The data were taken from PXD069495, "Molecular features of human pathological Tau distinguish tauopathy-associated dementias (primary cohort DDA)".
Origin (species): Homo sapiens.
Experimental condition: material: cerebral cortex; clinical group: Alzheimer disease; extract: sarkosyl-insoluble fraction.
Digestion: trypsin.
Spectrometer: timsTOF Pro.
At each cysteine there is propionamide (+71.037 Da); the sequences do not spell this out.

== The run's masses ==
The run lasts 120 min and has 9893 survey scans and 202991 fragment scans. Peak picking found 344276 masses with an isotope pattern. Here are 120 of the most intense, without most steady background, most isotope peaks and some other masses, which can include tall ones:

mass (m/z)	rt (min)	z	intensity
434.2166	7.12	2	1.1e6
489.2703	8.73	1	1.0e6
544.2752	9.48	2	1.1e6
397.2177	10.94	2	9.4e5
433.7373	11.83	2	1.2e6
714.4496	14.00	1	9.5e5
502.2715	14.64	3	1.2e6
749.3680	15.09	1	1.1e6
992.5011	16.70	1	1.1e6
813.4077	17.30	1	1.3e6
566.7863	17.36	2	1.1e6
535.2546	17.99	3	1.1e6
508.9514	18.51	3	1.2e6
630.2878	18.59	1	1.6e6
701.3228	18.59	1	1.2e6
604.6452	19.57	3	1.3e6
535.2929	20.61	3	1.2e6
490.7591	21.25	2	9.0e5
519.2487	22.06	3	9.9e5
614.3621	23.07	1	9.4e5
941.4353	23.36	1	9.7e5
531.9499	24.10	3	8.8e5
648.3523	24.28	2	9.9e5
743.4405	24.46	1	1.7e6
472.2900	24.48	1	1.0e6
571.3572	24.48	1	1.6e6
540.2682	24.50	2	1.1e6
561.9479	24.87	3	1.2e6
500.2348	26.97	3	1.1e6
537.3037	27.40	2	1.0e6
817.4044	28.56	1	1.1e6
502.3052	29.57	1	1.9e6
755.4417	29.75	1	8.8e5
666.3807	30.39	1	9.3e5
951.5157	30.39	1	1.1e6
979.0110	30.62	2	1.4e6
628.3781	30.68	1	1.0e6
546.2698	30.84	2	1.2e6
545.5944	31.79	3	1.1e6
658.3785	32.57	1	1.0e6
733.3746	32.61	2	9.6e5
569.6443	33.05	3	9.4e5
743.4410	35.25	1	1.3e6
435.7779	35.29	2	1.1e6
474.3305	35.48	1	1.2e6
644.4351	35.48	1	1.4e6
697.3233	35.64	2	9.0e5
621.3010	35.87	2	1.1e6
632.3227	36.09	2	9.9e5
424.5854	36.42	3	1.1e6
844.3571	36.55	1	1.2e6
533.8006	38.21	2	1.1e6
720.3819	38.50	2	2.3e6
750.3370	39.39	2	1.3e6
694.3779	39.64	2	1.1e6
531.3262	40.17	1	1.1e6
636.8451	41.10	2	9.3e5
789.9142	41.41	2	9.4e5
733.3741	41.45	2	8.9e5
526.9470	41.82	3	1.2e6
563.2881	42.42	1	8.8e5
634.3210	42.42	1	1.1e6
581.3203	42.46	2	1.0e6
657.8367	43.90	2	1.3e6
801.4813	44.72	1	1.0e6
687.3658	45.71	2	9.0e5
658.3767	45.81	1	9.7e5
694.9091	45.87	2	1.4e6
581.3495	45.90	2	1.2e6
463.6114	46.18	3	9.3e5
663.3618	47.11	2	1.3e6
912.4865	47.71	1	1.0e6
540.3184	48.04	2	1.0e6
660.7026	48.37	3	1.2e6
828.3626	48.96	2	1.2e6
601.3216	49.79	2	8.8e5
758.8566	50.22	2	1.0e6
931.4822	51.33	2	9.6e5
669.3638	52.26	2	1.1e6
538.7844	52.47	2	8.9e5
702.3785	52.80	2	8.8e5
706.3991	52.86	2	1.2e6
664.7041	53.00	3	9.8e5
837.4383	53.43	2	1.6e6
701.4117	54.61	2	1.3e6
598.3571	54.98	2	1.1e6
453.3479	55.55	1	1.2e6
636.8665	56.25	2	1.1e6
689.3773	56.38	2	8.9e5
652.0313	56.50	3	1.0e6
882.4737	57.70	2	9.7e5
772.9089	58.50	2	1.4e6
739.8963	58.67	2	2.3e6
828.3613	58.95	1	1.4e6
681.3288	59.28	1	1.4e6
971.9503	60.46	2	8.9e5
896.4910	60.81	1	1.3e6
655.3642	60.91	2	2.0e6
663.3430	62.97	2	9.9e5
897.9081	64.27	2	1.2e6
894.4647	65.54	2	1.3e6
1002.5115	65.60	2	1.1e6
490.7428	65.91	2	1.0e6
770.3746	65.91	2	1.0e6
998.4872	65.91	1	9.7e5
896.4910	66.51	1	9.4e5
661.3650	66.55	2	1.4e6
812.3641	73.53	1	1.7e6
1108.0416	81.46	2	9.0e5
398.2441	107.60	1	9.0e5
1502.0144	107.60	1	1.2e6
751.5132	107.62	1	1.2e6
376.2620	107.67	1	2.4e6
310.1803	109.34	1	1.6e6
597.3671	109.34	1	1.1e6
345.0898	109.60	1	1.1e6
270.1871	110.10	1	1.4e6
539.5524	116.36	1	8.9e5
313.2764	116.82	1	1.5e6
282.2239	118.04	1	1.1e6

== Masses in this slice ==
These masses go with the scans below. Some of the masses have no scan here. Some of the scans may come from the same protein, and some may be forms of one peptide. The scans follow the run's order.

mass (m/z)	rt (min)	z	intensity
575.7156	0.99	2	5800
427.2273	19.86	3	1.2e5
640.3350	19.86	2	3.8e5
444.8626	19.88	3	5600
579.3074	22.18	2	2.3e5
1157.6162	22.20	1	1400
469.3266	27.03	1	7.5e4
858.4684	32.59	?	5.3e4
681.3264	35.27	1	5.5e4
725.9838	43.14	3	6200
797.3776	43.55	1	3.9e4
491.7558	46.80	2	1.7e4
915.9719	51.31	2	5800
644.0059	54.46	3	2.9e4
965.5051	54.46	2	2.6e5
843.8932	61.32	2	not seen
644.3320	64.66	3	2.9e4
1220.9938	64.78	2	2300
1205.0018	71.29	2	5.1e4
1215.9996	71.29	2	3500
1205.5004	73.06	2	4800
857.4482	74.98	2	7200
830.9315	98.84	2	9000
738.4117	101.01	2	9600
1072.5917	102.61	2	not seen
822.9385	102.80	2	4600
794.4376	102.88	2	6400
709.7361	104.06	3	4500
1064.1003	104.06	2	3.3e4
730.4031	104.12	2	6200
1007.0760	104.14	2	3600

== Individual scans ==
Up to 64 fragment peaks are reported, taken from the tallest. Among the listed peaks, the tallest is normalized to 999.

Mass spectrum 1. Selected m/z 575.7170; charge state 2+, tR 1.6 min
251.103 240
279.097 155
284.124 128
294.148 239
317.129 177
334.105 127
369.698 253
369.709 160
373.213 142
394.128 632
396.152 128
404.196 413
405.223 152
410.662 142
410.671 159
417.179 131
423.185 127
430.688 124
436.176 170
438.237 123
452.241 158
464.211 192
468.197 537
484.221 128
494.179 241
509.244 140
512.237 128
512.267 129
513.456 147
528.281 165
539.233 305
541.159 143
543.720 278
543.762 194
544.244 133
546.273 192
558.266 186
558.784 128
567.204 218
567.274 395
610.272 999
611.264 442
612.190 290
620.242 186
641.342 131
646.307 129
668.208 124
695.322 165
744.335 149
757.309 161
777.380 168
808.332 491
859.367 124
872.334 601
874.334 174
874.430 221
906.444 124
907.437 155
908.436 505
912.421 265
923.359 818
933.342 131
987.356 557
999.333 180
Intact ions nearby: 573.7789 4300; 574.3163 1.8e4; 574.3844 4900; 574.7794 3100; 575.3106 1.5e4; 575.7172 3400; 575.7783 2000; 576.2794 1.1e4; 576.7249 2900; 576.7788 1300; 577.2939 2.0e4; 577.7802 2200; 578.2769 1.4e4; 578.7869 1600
Possible sequences:
#1 YDDM(+15.99)AACM(+15.99)K (prob. 0.99)
Protein: 14-3-3 protein zeta/delta (YWHAZ, P63104)
Explained peaks:
- a2, 251.103
- b2, 279.097
- y2, 294.148
- internal AAC, 317.129
- internal DM(+15.99)A, 334.105
- b3, 394.128
- y3-CH4SO, 404.196
- y3, 468.197
- y8++, 494.179
- y4, 539.233
- b4, 541.159
- precursor-CH4SO++, 543.720
- y5-CH4SO, 546.273
- precursor-NH3++, 567.204
- y5, 610.272
- b5, 612.190
- y6, 757.309
- y7-CH4SO, 808.332
- y7, 872.334
- y8-CH4SO, 923.359
- y8, 987.356

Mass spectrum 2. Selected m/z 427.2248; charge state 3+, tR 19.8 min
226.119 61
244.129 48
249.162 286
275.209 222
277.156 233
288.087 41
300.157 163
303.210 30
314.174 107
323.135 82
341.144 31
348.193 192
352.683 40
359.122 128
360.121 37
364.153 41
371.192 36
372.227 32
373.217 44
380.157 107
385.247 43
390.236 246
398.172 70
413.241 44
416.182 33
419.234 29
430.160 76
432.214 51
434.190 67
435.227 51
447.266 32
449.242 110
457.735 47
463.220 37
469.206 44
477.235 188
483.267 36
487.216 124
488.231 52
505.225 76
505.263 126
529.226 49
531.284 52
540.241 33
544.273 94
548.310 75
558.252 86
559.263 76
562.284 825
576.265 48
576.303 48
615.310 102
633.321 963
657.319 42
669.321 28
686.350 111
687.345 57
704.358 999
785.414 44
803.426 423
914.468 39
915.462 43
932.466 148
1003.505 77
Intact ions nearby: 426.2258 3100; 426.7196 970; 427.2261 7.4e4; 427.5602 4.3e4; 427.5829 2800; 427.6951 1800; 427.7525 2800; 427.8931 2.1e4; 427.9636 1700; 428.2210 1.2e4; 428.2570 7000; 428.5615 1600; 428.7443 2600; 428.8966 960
Possible sequences:
#1 YLAEVAAGDDKK (prob. 0.99)
Protein: 14-3-3 protein zeta/delta (YWHAZ, P63104)
Explained peaks:
- y4-H2O++, 244.129
- a2, 249.162
- y2, 275.209
- b2, 277.156
- internal AEV, 300.157
- internal LAE, 314.174
- b3, 348.193
- y7++, 352.683
- internal AGDD, 359.122
- internal AEVA, 371.192
- y3-H2O, 372.227
- y3, 390.236
- internal LAEV, 413.241
- internal GDDK, 416.182
- a4, 449.242
- y9-H2O++, 457.735
- b4, 477.235
- y4-NH3, 488.231
- y4, 505.263
- y5-H2O, 544.273
- a5, 548.310
- y5, 562.284
- b5, 576.303
- y6-H2O, 615.310
- y6, 633.321
- y7-H2O, 686.350
- y7, 704.358
- y8-H2O, 785.414
- y8, 803.426
- y9-H2O, 914.468
- y9, 932.466
- y10, 1003.505

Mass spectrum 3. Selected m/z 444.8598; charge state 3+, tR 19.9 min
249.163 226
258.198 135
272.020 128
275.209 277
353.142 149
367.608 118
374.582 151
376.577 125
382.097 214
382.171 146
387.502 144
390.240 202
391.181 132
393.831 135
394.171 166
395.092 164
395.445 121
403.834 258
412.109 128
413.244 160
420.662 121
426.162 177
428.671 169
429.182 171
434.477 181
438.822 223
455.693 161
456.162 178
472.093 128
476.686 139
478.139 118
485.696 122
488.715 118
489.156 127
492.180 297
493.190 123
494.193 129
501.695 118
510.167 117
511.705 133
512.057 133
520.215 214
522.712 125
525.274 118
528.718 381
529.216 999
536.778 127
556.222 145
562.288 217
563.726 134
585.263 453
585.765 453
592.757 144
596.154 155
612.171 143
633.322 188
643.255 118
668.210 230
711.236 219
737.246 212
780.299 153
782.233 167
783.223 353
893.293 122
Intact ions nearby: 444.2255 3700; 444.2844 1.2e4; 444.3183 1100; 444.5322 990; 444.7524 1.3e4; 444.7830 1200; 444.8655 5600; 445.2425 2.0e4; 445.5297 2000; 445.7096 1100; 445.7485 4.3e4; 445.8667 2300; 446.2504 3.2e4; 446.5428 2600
Compared with scan 2, the neutral mass is about 52.90 Da heavier. Recurring here: that scan's y2, y3, y5 and y6.
Possible sequences:
#1 YLAEVAAGDDKK with an iron(III) ion in place of three protons (+52.911 Da); the site is not settled (prob. 0.90)
Protein: 14-3-3 protein zeta/delta (YWHAZ, P63104)
Explained peaks:
- a2, 249.163
- y2, 275.209
- y3, 390.240
- y9++, 493.190
- y10++, 528.718
- y5, 562.288
- y11++, 585.263
- y11++ M+1, 585.765
- y6, 633.322

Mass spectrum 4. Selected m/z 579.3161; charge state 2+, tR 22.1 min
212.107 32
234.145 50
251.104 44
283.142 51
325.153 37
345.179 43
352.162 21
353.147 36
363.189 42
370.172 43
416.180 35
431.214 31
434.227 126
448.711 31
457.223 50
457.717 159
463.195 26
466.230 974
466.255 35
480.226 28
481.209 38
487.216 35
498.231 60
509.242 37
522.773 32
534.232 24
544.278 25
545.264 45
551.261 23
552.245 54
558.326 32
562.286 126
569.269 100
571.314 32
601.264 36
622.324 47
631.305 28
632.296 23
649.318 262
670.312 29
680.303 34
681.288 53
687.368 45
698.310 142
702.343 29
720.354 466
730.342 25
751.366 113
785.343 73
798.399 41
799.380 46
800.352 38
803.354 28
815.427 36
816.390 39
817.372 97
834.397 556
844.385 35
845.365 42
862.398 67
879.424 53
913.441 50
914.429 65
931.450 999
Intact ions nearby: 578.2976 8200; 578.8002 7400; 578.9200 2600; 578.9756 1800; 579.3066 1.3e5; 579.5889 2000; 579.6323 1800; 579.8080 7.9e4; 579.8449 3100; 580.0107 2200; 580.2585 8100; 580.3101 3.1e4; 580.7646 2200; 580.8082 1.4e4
Possible sequences:
#1 LIPNASQAESK (prob. 0.99)
Protein: 14-3-3 protein zeta/delta (YWHAZ, P63104)
Explained peaks:
- y2, 234.145
- internal PNA, 283.142
- y3-H2O, 345.179
- y3, 363.189
- internal PNAS, 370.172
- internal SQAE, 416.180
- y4, 434.227
- y9-H2O++, 457.223
- y9-NH3++, 457.717
- y9++, 466.230
- internal PNASQ, 498.231
- y10++, 522.773
- y5-H2O, 544.278
- y5-NH3, 545.264
- y5, 562.286
- internal PNASQA, 569.269
- y6-H2O, 631.305
- y6-NH3, 632.296
- y6, 649.318
- y7-H2O, 702.343
- y7, 720.354
- y8-H2O, 816.390
- y8-NH3, 817.372
- y8, 834.397
- y9-H2O, 913.441
- y9-NH3, 914.429
- y9, 931.450

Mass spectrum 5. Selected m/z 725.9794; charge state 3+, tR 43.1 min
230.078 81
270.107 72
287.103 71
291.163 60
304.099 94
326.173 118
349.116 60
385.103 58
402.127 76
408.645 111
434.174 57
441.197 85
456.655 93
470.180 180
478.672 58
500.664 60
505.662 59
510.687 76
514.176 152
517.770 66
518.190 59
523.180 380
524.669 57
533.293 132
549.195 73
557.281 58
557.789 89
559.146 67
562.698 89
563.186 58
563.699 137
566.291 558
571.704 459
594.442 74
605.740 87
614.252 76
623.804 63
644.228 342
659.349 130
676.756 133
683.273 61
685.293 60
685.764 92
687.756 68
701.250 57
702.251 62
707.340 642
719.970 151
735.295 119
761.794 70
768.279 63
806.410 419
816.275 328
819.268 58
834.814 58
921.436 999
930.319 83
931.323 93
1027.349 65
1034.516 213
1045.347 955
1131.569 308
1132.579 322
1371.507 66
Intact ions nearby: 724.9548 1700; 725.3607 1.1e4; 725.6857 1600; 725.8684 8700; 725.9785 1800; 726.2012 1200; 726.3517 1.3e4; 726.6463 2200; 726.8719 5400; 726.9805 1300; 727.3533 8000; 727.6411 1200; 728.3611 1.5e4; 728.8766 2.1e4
Possible sequences:
#1 HTGCCGDNDPIDVCEIGSK (prob. 0.99)
Protein: Inorganic pyrophosphatase (PPA1, Q15181)
Explained peaks:
- internal DN, 230.078
- y3, 291.163
- internal CE, 304.099
- internal DPI, 326.173
- internal GDND, 402.127
- b7++, 408.645
- internal DPID, 441.197
- b8-H2O++, 456.655
- b4, 470.180
- b9-H2O++, 514.176
- y9++, 517.770
- internal DVCE, 518.190
- b9++, 523.180
- y5, 533.293
- y10-H2O++, 557.281
- b10-H2O++, 562.698
- b10-NH3++, 563.186
- y10++, 566.291
- b10++, 571.704
- y11++, 623.804
- b5, 644.228
- b12-H2O++, 676.756
- b12++, 685.764
- b6, 701.250
- y6, 707.340
- precursor-H2O+++, 719.970
- b13++, 735.295
- y7, 806.410
- b7, 816.275
- y8, 921.436
- b8, 930.319
- b8 M+1, 931.323
- b9-H2O, 1027.349
- y9, 1034.516
- b9, 1045.347
- y10, 1131.569
- y10 M+1, 1132.579

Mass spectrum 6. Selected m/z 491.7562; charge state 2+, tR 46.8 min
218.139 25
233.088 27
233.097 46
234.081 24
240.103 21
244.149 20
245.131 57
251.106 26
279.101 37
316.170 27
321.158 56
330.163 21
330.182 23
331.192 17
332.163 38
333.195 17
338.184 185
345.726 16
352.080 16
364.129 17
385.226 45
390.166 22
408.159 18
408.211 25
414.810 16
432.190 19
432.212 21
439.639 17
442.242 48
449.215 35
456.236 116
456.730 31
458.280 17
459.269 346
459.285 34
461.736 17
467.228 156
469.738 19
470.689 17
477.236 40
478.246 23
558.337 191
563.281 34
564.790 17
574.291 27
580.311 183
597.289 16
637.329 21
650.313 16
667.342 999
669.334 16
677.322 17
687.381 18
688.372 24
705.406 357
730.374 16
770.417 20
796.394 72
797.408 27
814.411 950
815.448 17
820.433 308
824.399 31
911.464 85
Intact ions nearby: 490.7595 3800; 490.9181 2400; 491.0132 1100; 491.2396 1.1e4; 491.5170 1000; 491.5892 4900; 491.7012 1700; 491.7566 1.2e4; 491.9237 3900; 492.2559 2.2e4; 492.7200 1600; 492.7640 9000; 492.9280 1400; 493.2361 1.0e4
Possible sequences:
#1 APFSLEYR (prob. 0.99)
Protein: Inorganic pyrophosphatase (PPA1, Q15181)
Explained peaks:
- internal PF, 245.131
- b3, 316.170
- y2-NH3, 321.158
- internal PFS, 332.163
- y2, 338.184
- y3-H2O, 449.215
- y7++, 456.236
- y3, 467.228
- internal FSLE, 477.236
- y4-NH3, 563.281
- internal PFSLE, 574.291
- y4, 580.311
- y5-NH3, 650.313
- y5, 667.342
- y6-H2O, 796.394
- y6, 814.411
- y7, 911.464

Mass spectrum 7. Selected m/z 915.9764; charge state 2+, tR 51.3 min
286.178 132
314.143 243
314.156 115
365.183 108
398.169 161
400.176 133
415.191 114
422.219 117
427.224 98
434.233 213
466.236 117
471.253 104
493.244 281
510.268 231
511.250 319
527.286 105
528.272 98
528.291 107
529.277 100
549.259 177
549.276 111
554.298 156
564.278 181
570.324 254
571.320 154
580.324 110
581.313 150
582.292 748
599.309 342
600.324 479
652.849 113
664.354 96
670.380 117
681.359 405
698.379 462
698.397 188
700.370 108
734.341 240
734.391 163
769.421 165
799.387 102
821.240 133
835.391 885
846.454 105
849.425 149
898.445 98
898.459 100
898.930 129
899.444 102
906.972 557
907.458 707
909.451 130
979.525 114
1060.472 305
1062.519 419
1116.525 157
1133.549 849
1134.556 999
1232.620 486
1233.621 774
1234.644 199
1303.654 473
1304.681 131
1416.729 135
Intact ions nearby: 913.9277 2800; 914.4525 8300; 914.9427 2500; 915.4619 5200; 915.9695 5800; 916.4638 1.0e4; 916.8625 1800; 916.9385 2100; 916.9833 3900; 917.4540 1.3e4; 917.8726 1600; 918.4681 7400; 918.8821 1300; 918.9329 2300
Possible sequences:
#1 QNATLAVANITNADSATR (prob. 0.99)
Protein: Stomatin (STOM, P27105)
Explained peaks:
- b3, 314.143
- b4-NH3, 398.169
- b4, 415.191
- y4, 434.233
- y9-NH3++, 466.236
- b5-H2O, 510.268
- b5-NH3, 511.250
- b5, 528.272
- y5, 549.259
- a6, 571.320
- b6-H2O, 581.313
- b6-NH3, 582.292
- b6, 599.309
- a7, 670.380
- b7-NH3, 681.359
- b7, 698.379
- y14-NH3++, 700.370
- y7, 734.341
- b8, 769.421
- y8, 835.391
- precursor-H2O++, 906.972
- precursor-NH3++, 907.458
- b10-NH3, 979.525
- y10, 1062.519
- y11-NH3, 1116.525
- y11, 1133.549
- y11 M+1, 1134.556
- y12, 1232.620
- y13, 1303.654
- y14, 1416.729

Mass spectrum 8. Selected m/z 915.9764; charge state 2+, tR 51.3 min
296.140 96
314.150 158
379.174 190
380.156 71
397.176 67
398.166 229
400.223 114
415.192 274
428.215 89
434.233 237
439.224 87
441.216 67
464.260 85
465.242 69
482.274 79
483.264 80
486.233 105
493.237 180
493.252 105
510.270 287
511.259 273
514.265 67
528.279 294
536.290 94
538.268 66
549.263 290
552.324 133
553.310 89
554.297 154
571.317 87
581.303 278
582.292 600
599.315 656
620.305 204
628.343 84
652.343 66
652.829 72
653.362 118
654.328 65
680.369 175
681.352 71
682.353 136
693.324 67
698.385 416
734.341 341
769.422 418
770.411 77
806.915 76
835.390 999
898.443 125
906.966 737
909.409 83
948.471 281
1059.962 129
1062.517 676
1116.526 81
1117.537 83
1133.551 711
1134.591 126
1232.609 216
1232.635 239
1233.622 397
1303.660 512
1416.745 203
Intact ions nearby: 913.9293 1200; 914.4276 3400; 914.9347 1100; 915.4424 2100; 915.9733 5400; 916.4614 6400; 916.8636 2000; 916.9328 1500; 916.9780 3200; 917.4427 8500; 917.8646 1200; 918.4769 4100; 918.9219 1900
The same precursor as scan 7 and at about the same time. Shared peaks include scan 7's y5, y7, y8, y10, y11, y12, y13 and y14.
Possible sequences:
#1 QNATLAVANITNADSATR (prob. 0.99)
Protein: Stomatin (STOM, P27105)
Explained peaks:
- b3-H2O, 296.140
- b3, 314.150
- b4-H2O, 397.176
- b4-NH3, 398.166
- b4, 415.192
- y4, 434.233
- b5-H2O, 510.270
- b5-NH3, 511.259
- b5, 528.279
- y5, 549.263
- a6, 571.317
- b6-H2O, 581.303
- b6-NH3, 582.292
- b6, 599.315
- y6, 620.305
- y13++, 652.343
- b7-H2O, 680.369
- b7-NH3, 681.352
- b7, 698.385
- y7, 734.341
- b8, 769.422
- y8, 835.390
- precursor-H2O++, 906.966
- y9, 948.471
- y10, 1062.517
- y11-NH3, 1116.526
- y11-NH3 M+1, 1117.537
- y11, 1133.551
- y12, 1232.635
- y13, 1303.660
- y14, 1416.745

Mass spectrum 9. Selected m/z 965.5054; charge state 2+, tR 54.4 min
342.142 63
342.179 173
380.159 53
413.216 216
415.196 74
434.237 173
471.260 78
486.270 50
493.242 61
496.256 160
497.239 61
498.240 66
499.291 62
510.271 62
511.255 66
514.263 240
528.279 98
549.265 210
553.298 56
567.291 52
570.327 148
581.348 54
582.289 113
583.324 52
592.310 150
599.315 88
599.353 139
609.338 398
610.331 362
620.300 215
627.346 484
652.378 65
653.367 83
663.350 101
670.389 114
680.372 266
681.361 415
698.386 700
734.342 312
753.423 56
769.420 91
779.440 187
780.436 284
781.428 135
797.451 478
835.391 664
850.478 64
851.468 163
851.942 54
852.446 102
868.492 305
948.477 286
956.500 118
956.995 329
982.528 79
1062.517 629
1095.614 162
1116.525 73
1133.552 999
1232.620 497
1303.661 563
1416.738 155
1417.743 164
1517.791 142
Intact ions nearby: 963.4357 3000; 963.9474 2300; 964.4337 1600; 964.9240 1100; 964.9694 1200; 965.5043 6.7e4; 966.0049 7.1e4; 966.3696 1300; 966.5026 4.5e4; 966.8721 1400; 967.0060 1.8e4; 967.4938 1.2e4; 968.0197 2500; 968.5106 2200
Relative to scan 7, the neutral mass is about 99.06 Da heavier. Recurring here: that scan's y5, y7, y8, y10, y11, y12, y13 and y14. Shifted by that mass: scan 7's b7 to 797.451 (b8 here), b8 to 868.492 (b9 here).
Possible sequences:
#1 VQNATLAVANITNADSATR (prob. 0.99)
Protein: Stomatin (STOM, P27105)
Explained peaks:
- b3, 342.179
- b4, 413.216
- internal QNAT, 415.196
- y4, 434.237
- a5, 486.270
- b5-H2O, 496.256
- b5-NH3, 497.239
- b5, 514.263
- y5, 549.265
- a6, 599.353
- b6-H2O, 609.338
- y6, 620.300
- b6, 627.346
- a7, 670.389
- b7-H2O, 680.372
- b7-NH3, 681.361
- b7, 698.386
- y7, 734.342
- b8-H2O, 779.440
- b8-NH3, 780.436
- b8, 797.451
- y8, 835.391
- b9-H2O, 850.478
- b9-NH3, 851.468
- y17++, 851.942
- y17++ M+1, 852.446
- b9, 868.492
- y9, 948.477
- precursor-H2O++, 956.500
- precursor-NH3++, 956.995
- b10, 982.528
- y10, 1062.517
- b11, 1095.614
- y11-NH3, 1116.525
- y11, 1133.552
- y12, 1232.620
- y13, 1303.661
- y14, 1416.738
- y14 M+1, 1417.743
- y15, 1517.791

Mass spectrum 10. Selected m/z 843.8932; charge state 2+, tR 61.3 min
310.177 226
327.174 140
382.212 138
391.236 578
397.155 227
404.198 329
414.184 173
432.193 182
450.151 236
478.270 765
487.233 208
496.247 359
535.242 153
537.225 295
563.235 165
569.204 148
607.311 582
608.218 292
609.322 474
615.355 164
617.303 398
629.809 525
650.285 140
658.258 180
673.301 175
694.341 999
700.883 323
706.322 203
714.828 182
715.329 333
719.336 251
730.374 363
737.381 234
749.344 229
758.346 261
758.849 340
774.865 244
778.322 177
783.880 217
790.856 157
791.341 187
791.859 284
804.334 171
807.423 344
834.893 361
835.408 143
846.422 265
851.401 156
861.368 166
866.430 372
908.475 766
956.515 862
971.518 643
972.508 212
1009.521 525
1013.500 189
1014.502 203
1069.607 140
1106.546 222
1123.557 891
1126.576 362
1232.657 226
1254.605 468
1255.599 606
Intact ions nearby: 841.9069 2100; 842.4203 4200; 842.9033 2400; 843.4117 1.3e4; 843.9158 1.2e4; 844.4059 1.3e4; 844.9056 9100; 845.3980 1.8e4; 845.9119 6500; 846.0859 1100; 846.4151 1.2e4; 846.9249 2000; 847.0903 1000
Possible sequences:
#1 GISCMNTTLSESPFK via the M+1 peak (prob. 0.90)
Protein: Inorganic pyrophosphatase (PPA1, Q15181)
Explained peaks:
- y3, 391.236
- a4, 404.198
- b4-H2O, 414.184
- b4, 432.193
- y4, 478.270
- b5, 563.235
- y5, 607.311
- y6, 694.341
- y12-NH3++, 706.322
- y12++, 714.828
- y12++ M+1, 715.329
- y13-H2O++, 749.344
- y13++, 758.346
- y13++ M+1, 758.849
- b7, 778.322
- y7, 807.423
- precursor-NH3++, 834.893
- b8-H2O, 861.368
- y8, 908.475
- y9, 1009.521
- y10-NH3, 1106.546
- y10, 1123.557
- y11, 1254.605
- y11 M+1, 1255.599

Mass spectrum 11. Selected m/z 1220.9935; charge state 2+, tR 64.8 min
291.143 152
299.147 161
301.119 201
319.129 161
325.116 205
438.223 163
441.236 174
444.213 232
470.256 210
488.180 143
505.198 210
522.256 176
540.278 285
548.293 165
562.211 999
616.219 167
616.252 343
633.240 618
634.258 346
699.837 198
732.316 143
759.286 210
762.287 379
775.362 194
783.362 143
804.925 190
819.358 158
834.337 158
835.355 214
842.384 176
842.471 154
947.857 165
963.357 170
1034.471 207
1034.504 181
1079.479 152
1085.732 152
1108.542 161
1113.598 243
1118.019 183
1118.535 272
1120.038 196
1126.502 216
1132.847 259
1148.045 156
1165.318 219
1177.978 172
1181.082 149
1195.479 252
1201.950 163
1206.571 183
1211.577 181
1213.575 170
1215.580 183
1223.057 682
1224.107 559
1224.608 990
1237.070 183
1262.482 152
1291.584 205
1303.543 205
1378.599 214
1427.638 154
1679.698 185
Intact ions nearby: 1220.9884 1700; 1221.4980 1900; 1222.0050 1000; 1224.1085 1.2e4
Possible sequences:
#1 DNLTLW(+31.99)TSDTQGDEAEAGEGGEN (prob. 0.40)
Protein: 14-3-3 protein zeta/delta (YWHAZ, P63104), if the peptide is right
Explained peaks:
- y3-H2O, 301.119
- y3, 319.129
- b4, 444.213
- y5, 505.198
- y6, 562.211
- y7-NH3, 616.219
- y7, 633.240
- y8, 762.287
- b6, 775.362
- y13, 1262.482
- b15, 1679.698

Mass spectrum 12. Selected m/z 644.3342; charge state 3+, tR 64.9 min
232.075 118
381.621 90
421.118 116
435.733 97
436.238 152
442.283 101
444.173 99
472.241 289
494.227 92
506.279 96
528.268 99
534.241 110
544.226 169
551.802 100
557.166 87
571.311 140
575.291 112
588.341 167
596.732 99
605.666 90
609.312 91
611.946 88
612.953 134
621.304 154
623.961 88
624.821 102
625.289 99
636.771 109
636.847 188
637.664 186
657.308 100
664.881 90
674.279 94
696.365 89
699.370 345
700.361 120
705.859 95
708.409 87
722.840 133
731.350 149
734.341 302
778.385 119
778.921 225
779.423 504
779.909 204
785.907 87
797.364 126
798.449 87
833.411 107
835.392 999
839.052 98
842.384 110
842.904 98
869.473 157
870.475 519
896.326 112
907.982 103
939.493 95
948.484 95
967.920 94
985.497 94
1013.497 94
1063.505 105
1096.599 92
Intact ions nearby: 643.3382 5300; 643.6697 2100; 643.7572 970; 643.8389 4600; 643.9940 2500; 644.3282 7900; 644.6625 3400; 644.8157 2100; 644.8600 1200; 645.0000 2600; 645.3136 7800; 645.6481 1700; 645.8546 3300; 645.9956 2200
Against scan 9, this peptide measures about 0.98 Da heavier. Shared peaks include scan 9's y7, y8 and y9. Moved by the same mass: that scan's b7 to 699.370, b8 to 798.449, b9 to 869.473, b11 to 1096.599.
Possible sequences:
#1 VQN(+0.98)ATLAVANITNADSATR (prob. 0.55)
#2 VQ(+0.98)NATLAVANITNADSATR (prob. 0.20)
Protein: Stomatin (STOM, P27105), if the peptide is right
Explained peaks, taking the likeliest candidate:
- b7, 699.370
- y14-NH3++, 700.361
- y7, 734.341
- y16-H2O++, 785.907
- b8, 798.449
- y8, 835.392
- b9, 869.473
- y9, 948.484
- b11, 1096.599

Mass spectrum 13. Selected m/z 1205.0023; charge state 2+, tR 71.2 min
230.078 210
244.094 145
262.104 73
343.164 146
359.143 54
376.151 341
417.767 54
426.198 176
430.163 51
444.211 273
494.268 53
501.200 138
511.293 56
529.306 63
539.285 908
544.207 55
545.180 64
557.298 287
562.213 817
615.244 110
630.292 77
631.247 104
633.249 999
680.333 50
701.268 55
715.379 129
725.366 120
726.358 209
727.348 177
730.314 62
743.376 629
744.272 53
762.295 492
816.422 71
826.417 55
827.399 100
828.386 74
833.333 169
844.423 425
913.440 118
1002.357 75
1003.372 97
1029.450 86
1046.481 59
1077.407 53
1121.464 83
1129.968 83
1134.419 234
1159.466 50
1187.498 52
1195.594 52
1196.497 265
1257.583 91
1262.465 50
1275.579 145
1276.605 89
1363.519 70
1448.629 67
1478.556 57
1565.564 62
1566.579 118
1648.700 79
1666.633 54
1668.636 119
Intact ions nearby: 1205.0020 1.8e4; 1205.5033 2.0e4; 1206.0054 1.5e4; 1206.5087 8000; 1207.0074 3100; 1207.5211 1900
Possible sequences:
#1 DNLTLWTSDTQGDEAEAGEGGEN (prob. 0.99)
Protein: 14-3-3 protein zeta/delta (YWHAZ, P63104)
Explained peaks:
- b2, 230.078
- y2-H2O, 244.094
- y2, 262.104
- b3, 343.164
- y4, 376.151
- b4-H2O, 426.198
- b4, 444.211
- b5-H2O, 539.285
- y6-H2O, 544.207
- y6-NH3, 545.180
- b5, 557.298
- y6, 562.213
- y7-H2O, 615.244
- y7, 633.249
- a6, 715.379
- b6-H2O, 725.366
- b6-NH3, 726.358
- b6, 743.376
- y8-H2O, 744.272
- y8, 762.295
- a7, 816.422
- b7-H2O, 826.417
- b7-NH3, 827.399
- y9, 833.333
- b7, 844.423
- b8-H2O, 913.440
- b9-NH3, 1029.450
- b9, 1046.481
- y11, 1077.407
- y12, 1134.419
- precursor-NH3++, 1196.497
- b11-H2O, 1257.583
- y13, 1262.465
- b11, 1275.579
- y14, 1363.519
- y15, 1478.556
- y16, 1565.564
- y16 M+1, 1566.579
- y17, 1666.633

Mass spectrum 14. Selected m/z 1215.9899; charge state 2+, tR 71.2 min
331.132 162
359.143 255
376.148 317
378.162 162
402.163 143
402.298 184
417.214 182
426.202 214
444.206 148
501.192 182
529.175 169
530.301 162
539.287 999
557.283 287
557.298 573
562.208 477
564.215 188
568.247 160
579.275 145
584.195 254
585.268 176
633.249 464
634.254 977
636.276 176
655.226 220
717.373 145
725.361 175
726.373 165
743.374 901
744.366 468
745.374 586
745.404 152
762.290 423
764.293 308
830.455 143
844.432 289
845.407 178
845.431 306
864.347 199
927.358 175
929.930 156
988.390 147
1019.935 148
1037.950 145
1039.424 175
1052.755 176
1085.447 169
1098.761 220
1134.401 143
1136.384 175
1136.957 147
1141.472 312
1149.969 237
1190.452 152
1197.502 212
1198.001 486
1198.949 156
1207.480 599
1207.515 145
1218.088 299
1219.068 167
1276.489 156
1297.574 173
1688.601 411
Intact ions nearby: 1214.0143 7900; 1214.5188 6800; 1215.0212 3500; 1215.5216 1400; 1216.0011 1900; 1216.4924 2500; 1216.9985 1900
Possible sequences: no peptide assigned

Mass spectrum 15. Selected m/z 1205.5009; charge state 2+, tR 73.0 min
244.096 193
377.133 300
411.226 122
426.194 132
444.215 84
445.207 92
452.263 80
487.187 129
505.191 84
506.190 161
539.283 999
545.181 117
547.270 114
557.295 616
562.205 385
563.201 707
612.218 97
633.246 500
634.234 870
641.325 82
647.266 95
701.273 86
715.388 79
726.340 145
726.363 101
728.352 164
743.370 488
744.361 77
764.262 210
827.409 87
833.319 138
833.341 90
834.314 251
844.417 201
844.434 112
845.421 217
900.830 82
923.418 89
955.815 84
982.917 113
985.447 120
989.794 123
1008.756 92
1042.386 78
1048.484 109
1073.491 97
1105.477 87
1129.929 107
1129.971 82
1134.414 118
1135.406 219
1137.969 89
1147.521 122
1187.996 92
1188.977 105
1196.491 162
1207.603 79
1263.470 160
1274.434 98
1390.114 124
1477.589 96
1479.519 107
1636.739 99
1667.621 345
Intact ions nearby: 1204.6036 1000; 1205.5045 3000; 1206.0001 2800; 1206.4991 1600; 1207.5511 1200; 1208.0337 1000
Against scan 13, the neutral mass is about 1.00 Da heavier. Recurring here: scan 13's b4, b5, b6, b7, y6, y7, y9 and y12. Shifted by that mass: that scan's y13 to 1263.470, y17 to 1667.621.
Possible sequences:
#1 DNLTLWTSDTQ(+0.98)GDEAEAGEGGEN (prob. 0.55)
#2 DNLTLWTSDTQGDEAEAGEGGEN(+0.98) (prob. 0.25)
#3 DNLTLWTSDTQGDEAEAGEGGEN via the M+1 peak (prob. 0.10)
Protein: 14-3-3 protein zeta/delta (YWHAZ, P63104)
Explained peaks, taking the likeliest candidate:
- y2-H2O, 244.096
- b4-H2O, 426.194
- b4, 444.215
- y5-H2O, 487.187
- y5, 505.191
- b5-H2O, 539.283
- y6-NH3, 545.181
- b5, 557.295
- y6, 562.205
- y7, 633.246
- b6-NH3, 726.340
- b6, 743.370
- b7-NH3, 827.409
- y9, 833.319
- b7, 844.417
- b7 M+1, 845.421
- y12, 1134.414
- b10, 1147.521
- precursor-H2O++, 1196.491
- y13, 1263.470
- y15, 1479.519
- y17, 1667.621

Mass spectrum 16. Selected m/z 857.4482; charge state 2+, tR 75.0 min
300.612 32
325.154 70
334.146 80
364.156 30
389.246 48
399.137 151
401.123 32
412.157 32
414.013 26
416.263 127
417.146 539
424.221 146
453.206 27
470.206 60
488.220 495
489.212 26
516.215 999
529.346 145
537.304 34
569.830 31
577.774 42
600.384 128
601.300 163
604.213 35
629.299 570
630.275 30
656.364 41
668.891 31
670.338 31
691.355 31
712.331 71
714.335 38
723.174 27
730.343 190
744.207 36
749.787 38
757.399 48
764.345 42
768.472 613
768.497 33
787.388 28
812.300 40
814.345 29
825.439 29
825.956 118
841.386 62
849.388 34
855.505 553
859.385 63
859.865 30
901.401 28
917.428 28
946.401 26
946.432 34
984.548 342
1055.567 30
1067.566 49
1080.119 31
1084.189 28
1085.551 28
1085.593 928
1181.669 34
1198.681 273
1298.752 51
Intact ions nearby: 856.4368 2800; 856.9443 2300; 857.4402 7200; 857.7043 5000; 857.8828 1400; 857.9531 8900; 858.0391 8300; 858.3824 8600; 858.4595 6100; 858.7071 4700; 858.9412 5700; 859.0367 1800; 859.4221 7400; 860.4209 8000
Possible sequences:
#1 (-18.01)-EASM(+15.99)VITESPAALQLR (prob. 0.75)
Protein: Stomatin (STOM, P27105), if the peptide is right
Explained peaks:
- internal SM(+15.99)V, 334.146
- b4-H2O, 399.137
- y3, 416.263
- b4, 417.146
- a5, 488.220
- b5, 516.215
- y4, 529.346
- y5, 600.384
- a6, 601.300
- b6, 629.299
- b7-H2O, 712.331
- b7, 730.343
- y14-H2O++, 757.399
- y7, 768.472
- b8-H2O, 841.386
- y8, 855.505
- b8, 859.385
- b9, 946.432
- y9, 984.548
- y10, 1085.593
- y11-NH3, 1181.669
- y11, 1198.681

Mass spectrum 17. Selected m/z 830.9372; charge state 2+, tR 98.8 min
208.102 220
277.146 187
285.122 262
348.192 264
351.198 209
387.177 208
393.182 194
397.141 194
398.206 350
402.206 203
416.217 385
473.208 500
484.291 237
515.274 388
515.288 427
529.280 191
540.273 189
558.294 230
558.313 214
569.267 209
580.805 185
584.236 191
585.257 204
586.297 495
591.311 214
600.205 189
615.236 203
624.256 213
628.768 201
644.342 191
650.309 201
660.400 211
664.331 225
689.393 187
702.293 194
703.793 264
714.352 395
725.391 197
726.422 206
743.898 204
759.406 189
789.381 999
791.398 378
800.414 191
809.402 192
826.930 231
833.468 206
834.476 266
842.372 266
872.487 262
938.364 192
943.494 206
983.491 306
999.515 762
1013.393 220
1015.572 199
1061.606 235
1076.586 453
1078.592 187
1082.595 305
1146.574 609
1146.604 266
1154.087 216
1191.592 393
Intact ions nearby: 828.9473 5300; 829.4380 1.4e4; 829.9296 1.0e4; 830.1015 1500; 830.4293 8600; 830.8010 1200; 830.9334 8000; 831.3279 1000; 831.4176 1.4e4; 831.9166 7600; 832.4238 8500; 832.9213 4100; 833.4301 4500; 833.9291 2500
Possible sequences:
#1 NSTIVFPLPIDM(+15.99)LQG (prob. 0.70)
#2 NSTIVFPLP(+15.99)IDMLQG (prob. 0.05)
Protein: Stomatin (STOM, P27105), if the peptide is right
Explained peaks, taking the likeliest candidate:
- b3-H2O, 285.122
- b4-H2O, 398.206
- b4, 416.217
- internal PIDM(+15.99), 473.208
- b5, 515.288
- b6-H2O, 644.342
- internal PIDM(+15.99)LQ, 714.352
- b7, 759.406
- y7, 789.381
- b8, 872.487
- y9, 999.515
- y10-CH4SO, 1082.595
- y10, 1146.574

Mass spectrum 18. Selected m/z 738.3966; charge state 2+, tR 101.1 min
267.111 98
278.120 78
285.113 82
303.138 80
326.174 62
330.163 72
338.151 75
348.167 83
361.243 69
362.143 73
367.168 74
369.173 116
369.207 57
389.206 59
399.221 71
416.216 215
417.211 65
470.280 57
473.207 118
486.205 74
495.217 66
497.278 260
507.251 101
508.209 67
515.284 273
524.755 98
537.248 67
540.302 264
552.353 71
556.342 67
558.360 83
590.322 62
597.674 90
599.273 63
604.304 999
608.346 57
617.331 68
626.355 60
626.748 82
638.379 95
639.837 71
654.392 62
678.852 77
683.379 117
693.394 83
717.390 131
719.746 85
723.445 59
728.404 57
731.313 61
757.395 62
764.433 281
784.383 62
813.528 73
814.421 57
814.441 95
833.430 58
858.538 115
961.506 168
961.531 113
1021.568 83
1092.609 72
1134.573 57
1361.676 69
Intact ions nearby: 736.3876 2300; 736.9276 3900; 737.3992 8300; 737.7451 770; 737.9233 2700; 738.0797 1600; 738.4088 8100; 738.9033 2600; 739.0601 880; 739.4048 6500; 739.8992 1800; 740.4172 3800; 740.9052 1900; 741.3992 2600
Possible sequences:
#1 NSTIVFPLPIDM(+15.99)L (prob. 0.90)
#2 NSTIVFPLP(+15.99)IDML (prob. 0.10)
Protein: Stomatin (STOM, P27105)
Explained peaks, taking the likeliest candidate:
- internal PID, 326.174
- b4, 416.216
- internal PIDM(+15.99), 473.207
- b5-H2O, 497.278
- y4, 507.251
- b5, 515.284
- y5-CH4SO, 540.302
- y5, 604.304
- y6, 717.390
- y7, 814.441
- y8, 961.506

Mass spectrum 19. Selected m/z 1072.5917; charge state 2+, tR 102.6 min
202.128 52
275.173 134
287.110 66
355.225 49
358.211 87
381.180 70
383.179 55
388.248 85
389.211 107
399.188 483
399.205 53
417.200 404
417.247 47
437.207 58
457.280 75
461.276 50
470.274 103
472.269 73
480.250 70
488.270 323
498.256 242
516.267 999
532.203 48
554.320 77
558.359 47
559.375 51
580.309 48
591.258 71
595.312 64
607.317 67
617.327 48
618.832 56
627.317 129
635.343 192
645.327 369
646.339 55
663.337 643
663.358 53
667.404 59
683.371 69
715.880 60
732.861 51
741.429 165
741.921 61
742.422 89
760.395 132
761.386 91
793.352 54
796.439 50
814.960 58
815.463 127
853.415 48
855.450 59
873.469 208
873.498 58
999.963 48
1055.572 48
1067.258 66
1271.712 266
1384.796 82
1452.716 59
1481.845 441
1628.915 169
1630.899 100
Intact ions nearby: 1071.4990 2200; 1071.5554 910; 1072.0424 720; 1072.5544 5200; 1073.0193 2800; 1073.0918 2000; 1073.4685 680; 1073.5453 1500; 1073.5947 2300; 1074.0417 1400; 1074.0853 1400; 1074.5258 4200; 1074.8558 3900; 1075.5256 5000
Possible sequences:
#1 N(+0.98)STIVFPLPIDM(+15.99)LQGIIGAK (prob. 0.85)
Protein: Stomatin (STOM, P27105)
Explained peaks:
- y3, 275.173
- internal FPL, 358.211
- b4-H2O, 399.188
- b4, 417.200
- internal IVFP, 457.280
- internal TIVF, 461.276
- a5, 488.270
- b5-H2O, 498.256
- b5, 516.267
- y6, 558.359
- a6, 635.343
- b6-H2O, 645.327
- b6, 663.337
- y14++, 741.429
- b7, 760.395
- y15++, 814.960
- b8-H2O, 855.450
- b8, 873.469
- y12, 1271.712
- y13, 1384.796
- y14, 1481.845
- y15, 1628.915

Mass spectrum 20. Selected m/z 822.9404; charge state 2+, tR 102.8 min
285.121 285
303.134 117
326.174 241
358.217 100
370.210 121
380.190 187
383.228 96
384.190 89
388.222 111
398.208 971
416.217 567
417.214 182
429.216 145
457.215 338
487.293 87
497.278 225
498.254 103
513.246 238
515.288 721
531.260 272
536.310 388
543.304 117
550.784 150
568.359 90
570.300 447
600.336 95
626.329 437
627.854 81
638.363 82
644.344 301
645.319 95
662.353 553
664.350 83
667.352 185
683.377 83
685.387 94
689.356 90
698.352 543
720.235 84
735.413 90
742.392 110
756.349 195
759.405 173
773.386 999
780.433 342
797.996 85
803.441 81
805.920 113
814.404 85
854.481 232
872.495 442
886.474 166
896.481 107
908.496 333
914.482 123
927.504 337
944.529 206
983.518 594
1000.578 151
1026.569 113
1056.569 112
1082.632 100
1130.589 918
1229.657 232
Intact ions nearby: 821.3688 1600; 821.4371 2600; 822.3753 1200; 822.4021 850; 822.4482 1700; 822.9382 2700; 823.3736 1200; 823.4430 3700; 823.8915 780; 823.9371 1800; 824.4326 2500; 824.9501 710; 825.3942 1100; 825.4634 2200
Compared with scan 18, this peptide measures about 169.09 Da heavier. Recurring here: scan 18's b4 and b5. Moved by the same mass: scan 18's y5 to 773.386 (y7 here), y6 to 886.474 (y8 here), y7 to 983.518 (y9 here), y8 to 1130.589 (y10 here).
Possible sequences:
#1 NSTIVFPLPIDMLQG (prob. 0.99)
Protein: Stomatin (STOM, P27105)
Explained peaks:
- b3-H2O, 285.121
- b3, 303.134
- internal PID, 326.174
- a4, 388.222
- b4-H2O, 398.208
- b4, 416.217
- internal PIDM, 457.215
- a5, 487.293
- b5-H2O, 497.278
- b5-NH3, 498.254
- b5, 515.288
- internal PLPID, 536.310
- internal PIDML, 570.300
- b6-H2O, 644.344
- b6-NH3, 645.319
- b6, 662.353
- internal PLPIDM, 667.352
- internal PIDMLQ, 698.352
- y7-NH3, 756.349
- b7, 759.405
- y7, 773.386
- b8-H2O, 854.481
- b8, 872.495
- y8, 886.474
- y9, 983.518
- b10, 1082.632
- y10, 1130.589
- y11, 1229.657

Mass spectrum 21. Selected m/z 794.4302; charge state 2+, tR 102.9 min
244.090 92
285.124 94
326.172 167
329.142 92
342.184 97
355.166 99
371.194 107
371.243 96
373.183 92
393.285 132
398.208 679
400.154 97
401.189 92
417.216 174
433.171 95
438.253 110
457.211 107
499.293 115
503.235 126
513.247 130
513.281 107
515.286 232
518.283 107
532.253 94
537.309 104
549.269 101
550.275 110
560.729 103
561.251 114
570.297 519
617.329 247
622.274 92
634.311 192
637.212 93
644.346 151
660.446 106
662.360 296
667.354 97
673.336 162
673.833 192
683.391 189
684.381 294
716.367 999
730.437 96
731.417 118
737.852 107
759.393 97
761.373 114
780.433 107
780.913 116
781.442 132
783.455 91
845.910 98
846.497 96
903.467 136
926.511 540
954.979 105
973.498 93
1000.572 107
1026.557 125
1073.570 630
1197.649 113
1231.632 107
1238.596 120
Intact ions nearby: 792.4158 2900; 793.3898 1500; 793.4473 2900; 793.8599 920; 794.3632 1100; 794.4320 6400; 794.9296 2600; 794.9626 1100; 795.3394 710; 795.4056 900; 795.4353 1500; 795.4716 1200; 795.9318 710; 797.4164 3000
Against scan 20, the neutral mass is about 57.02 Da lighter. Shared peaks include scan 20's b5, b6 and b7. Shifted by that mass: that scan's y7 to 716.367 (y6 here), y9 to 926.511 (y8 here), y10 to 1073.570 (y9 here).
Possible sequences:
#1 NSTIVFPLPIDMLQ (prob. 0.85)
Protein: Stomatin (STOM, P27105)
Explained peaks:
- b3-H2O, 285.124
- internal PID, 326.172
- b4-H2O, 398.208
- internal PIDM, 457.211
- b5, 515.286
- internal PIDML, 570.297
- b6-H2O, 644.346
- b6, 662.360
- internal PLPIDM, 667.354
- y6, 716.367
- b7, 759.393
- y8, 926.511
- y9, 1073.570
- b11, 1197.649

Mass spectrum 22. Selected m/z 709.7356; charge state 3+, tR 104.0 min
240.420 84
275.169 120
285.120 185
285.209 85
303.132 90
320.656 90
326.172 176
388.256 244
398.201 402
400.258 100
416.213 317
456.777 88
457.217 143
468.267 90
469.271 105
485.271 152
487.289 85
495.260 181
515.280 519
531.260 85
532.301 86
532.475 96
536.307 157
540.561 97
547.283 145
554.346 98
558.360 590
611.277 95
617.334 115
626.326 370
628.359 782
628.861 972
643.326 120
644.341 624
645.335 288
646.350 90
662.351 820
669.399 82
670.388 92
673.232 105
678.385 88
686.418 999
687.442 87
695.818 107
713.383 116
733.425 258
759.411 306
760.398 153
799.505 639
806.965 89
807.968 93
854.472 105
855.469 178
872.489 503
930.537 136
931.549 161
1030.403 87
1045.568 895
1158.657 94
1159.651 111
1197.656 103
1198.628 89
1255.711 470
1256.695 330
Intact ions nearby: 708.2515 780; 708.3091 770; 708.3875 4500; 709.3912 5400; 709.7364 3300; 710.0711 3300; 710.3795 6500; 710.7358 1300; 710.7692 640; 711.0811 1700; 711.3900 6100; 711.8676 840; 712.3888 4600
Relative to scan 20, this peptide measures about 482.32 Da heavier. Shared peaks include that scan's b3, b4, b5, b6, b7 and b8. Shifted by that mass: that scan's y7 to 1255.711 (y12 here).
Possible sequences:
#1 NSTIVFPLPIDMLQGIIGAK (prob. 0.99)
Protein: Stomatin (STOM, P27105)
Explained peaks:
- y3, 275.169
- b3-H2O, 285.120
- b3, 303.132
- internal PID, 326.172
- y4, 388.256
- b4-H2O, 398.201
- y8++, 400.258
- b4, 416.213
- a5, 487.289
- b5, 515.280
- internal PLPID, 536.307
- y6, 558.360
- y12++, 628.359
- y12++ M+1, 628.861
- b6-H2O, 644.341
- b6-NH3, 645.335
- b6, 662.351
- y7-NH3, 669.399
- y7, 686.418
- y14++, 733.425
- b7, 759.411
- y8, 799.505
- y15++, 806.965
- b8-H2O, 854.472
- b8-NH3, 855.469
- b8, 872.489
- y9, 930.537
- y10, 1045.568
- y11, 1158.657
- y11 M+1, 1159.651
- b11, 1197.656
- y12, 1255.711

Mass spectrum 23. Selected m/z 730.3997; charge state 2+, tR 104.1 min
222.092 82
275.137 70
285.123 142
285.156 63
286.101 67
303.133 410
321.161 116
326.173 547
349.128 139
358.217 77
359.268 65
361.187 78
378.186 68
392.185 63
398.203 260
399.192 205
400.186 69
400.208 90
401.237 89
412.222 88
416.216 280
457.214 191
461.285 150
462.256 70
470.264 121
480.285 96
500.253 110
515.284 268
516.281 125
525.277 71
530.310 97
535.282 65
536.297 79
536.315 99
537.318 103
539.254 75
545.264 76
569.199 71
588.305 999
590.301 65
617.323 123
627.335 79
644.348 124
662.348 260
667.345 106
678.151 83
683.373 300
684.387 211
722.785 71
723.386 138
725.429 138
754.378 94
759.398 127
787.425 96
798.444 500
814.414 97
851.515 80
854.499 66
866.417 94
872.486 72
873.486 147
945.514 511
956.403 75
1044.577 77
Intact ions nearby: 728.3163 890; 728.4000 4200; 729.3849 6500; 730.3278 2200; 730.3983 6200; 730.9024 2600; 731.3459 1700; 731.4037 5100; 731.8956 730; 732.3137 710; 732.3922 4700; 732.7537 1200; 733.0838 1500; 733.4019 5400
Relative to scan 18, this peptide measures about 15.99 Da lighter. The peaks in common include that scan's b4 and b5. Moved by the same mass: scan 18's y5 to 588.305, y7 to 798.444, y8 to 945.514.
Possible sequences:
#1 NSTIVFPLPIDML (prob. 0.99)
Protein: Stomatin (STOM, P27105)
Explained peaks:
- a3, 275.137
- b3-H2O, 285.123
- b3-NH3, 286.101
- b3, 303.133
- internal PID, 326.173
- b4-H2O, 398.203
- b4-NH3, 399.192
- internal STIV, 401.237
- b4, 416.216
- internal PIDM, 457.214
- b5, 515.284
- y5, 588.305
- b6-H2O, 644.348
- b6, 662.348
- internal PLPIDM, 667.345
- y6-H2O, 683.373
- b7, 759.398
- y7, 798.444
- b8, 872.486
- y8, 945.514
- y9, 1044.577

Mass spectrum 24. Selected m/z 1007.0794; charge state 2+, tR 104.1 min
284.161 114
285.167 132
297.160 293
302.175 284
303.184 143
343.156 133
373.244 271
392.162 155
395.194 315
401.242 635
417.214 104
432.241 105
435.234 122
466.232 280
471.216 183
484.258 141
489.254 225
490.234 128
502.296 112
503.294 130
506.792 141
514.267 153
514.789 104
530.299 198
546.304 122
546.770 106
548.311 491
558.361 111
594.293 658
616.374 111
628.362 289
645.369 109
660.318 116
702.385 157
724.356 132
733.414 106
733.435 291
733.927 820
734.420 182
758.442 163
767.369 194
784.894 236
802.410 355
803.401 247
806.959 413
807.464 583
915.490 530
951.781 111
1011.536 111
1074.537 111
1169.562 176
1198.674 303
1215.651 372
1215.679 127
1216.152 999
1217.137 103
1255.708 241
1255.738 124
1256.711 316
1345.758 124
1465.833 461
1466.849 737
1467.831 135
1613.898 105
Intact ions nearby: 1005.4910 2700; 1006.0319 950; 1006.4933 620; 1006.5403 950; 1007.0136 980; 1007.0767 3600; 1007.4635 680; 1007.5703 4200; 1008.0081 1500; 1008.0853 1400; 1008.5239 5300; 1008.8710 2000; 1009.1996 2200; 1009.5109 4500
Compared with scan 22, the neutral mass is about 114.04 Da lighter. The peaks in common include scan 22's y6, y12, y12++, y14++ and y15++. Moved by the same mass: scan 22's b4 to 302.175 (b3 here), b5 to 401.242 (b4 here), b6 to 548.311 (b5 here), b7 to 645.369 (b6 here), b8 to 758.442 (b7 here).
Possible sequences:
#1 STIVFPLPIDMLQGIIGAK (prob. 0.70)
Protein: Stomatin (STOM, P27105), if the peptide is right
Explained peaks:
- b3-H2O, 284.161
- b3, 302.175
- a4, 373.244
- b4, 401.242
- b5-H2O, 530.299
- b5, 548.311
- y6, 558.361
- y12++, 628.362
- b6, 645.369
- y14++, 733.435
- b7, 758.442
- y15++, 806.959
- y15++ M+1, 807.464
- y12, 1255.708
- y12 M+1, 1256.711
- y14, 1465.833

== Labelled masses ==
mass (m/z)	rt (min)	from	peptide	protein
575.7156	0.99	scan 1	YDDM(+15.99)AACM(+15.99)K	YWHAZ
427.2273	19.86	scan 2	YLAEVAAGDDKK	YWHAZ
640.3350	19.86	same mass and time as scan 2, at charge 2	YLAEVAAGDDKK	YWHAZ
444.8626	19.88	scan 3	YLAEVAAGDDKK and an iron(III) ion in place of three protons (+52.911 Da), position not fixed by the fragments	YWHAZ
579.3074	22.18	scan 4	LIPNASQAESK	YWHAZ
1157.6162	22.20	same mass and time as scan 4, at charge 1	LIPNASQAESK	YWHAZ
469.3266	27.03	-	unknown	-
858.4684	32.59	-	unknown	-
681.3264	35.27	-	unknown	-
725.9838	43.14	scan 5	HTGCCGDNDPIDVCEIGSK	PPA1
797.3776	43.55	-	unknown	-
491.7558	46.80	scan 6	APFSLEYR	PPA1
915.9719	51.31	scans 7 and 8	QNATLAVANITNADSATR	STOM
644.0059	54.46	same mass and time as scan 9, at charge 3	VQNATLAVANITNADSATR	STOM
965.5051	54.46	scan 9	VQNATLAVANITNADSATR	STOM
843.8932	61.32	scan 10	GISCMNTTLSESPFK via the M+1 peak	PPA1
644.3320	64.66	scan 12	VQN(+0.98)ATLAVANITNADSATR (uncertain)	STOM, if the peptide is right
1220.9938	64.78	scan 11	DNLTLW(+31.99)TSDTQGDEAEAGEGGEN (only a guess)	YWHAZ, if the peptide is right
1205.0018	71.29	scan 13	DNLTLWTSDTQGDEAEAGEGGEN	YWHAZ
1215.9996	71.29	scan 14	unknown	-
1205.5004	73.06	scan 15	DNLTLWTSDTQ(+0.98)GDEAEAGEGGEN (modification uncertain)	YWHAZ
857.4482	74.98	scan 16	(-18.01)-EASM(+15.99)VITESPAALQLR (uncertain)	STOM, if the peptide is right
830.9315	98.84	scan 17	NSTIVFPLPIDM(+15.99)LQG (uncertain)	STOM, if the peptide is right
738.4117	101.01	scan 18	NSTIVFPLPIDM(+15.99)L (site uncertain)	STOM
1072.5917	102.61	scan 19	N(+0.98)STIVFPLPIDM(+15.99)LQGIIGAK	STOM
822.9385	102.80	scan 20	NSTIVFPLPIDMLQG	STOM
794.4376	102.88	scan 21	NSTIVFPLPIDMLQ	STOM
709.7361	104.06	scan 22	NSTIVFPLPIDMLQGIIGAK	STOM
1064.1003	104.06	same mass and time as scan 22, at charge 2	NSTIVFPLPIDMLQGIIGAK	STOM
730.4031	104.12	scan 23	NSTIVFPLPIDML	STOM
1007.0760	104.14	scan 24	STIVFPLPIDMLQGIIGAK (uncertain)	STOM, if the peptide is right

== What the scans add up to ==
- Scans 1, 2, 3, 4, 13 and 15: 4 peptides of 14-3-3 protein zeta/delta (YWHAZ, P63104). These scans cover residues 19-27, 105-115, 128-139 and 223-245 of its 245 residues. Scan 11 may belong here too.
- Scans 5, 6 and 10: 3 peptides of Inorganic pyrophosphatase (PPA1, Q15181). These scans cover residues 11-18, 110-128 and 239-253 of its 289 residues.
- Scans 7, 8, 9, 18, 19, 20, 21, 22 and 23: 6 peptides of Stomatin (STOM, P27105). These scans cover residues 126-144 and 264-283 of its 288 residues. Scans 12, 16, 17 and 24 may belong here too.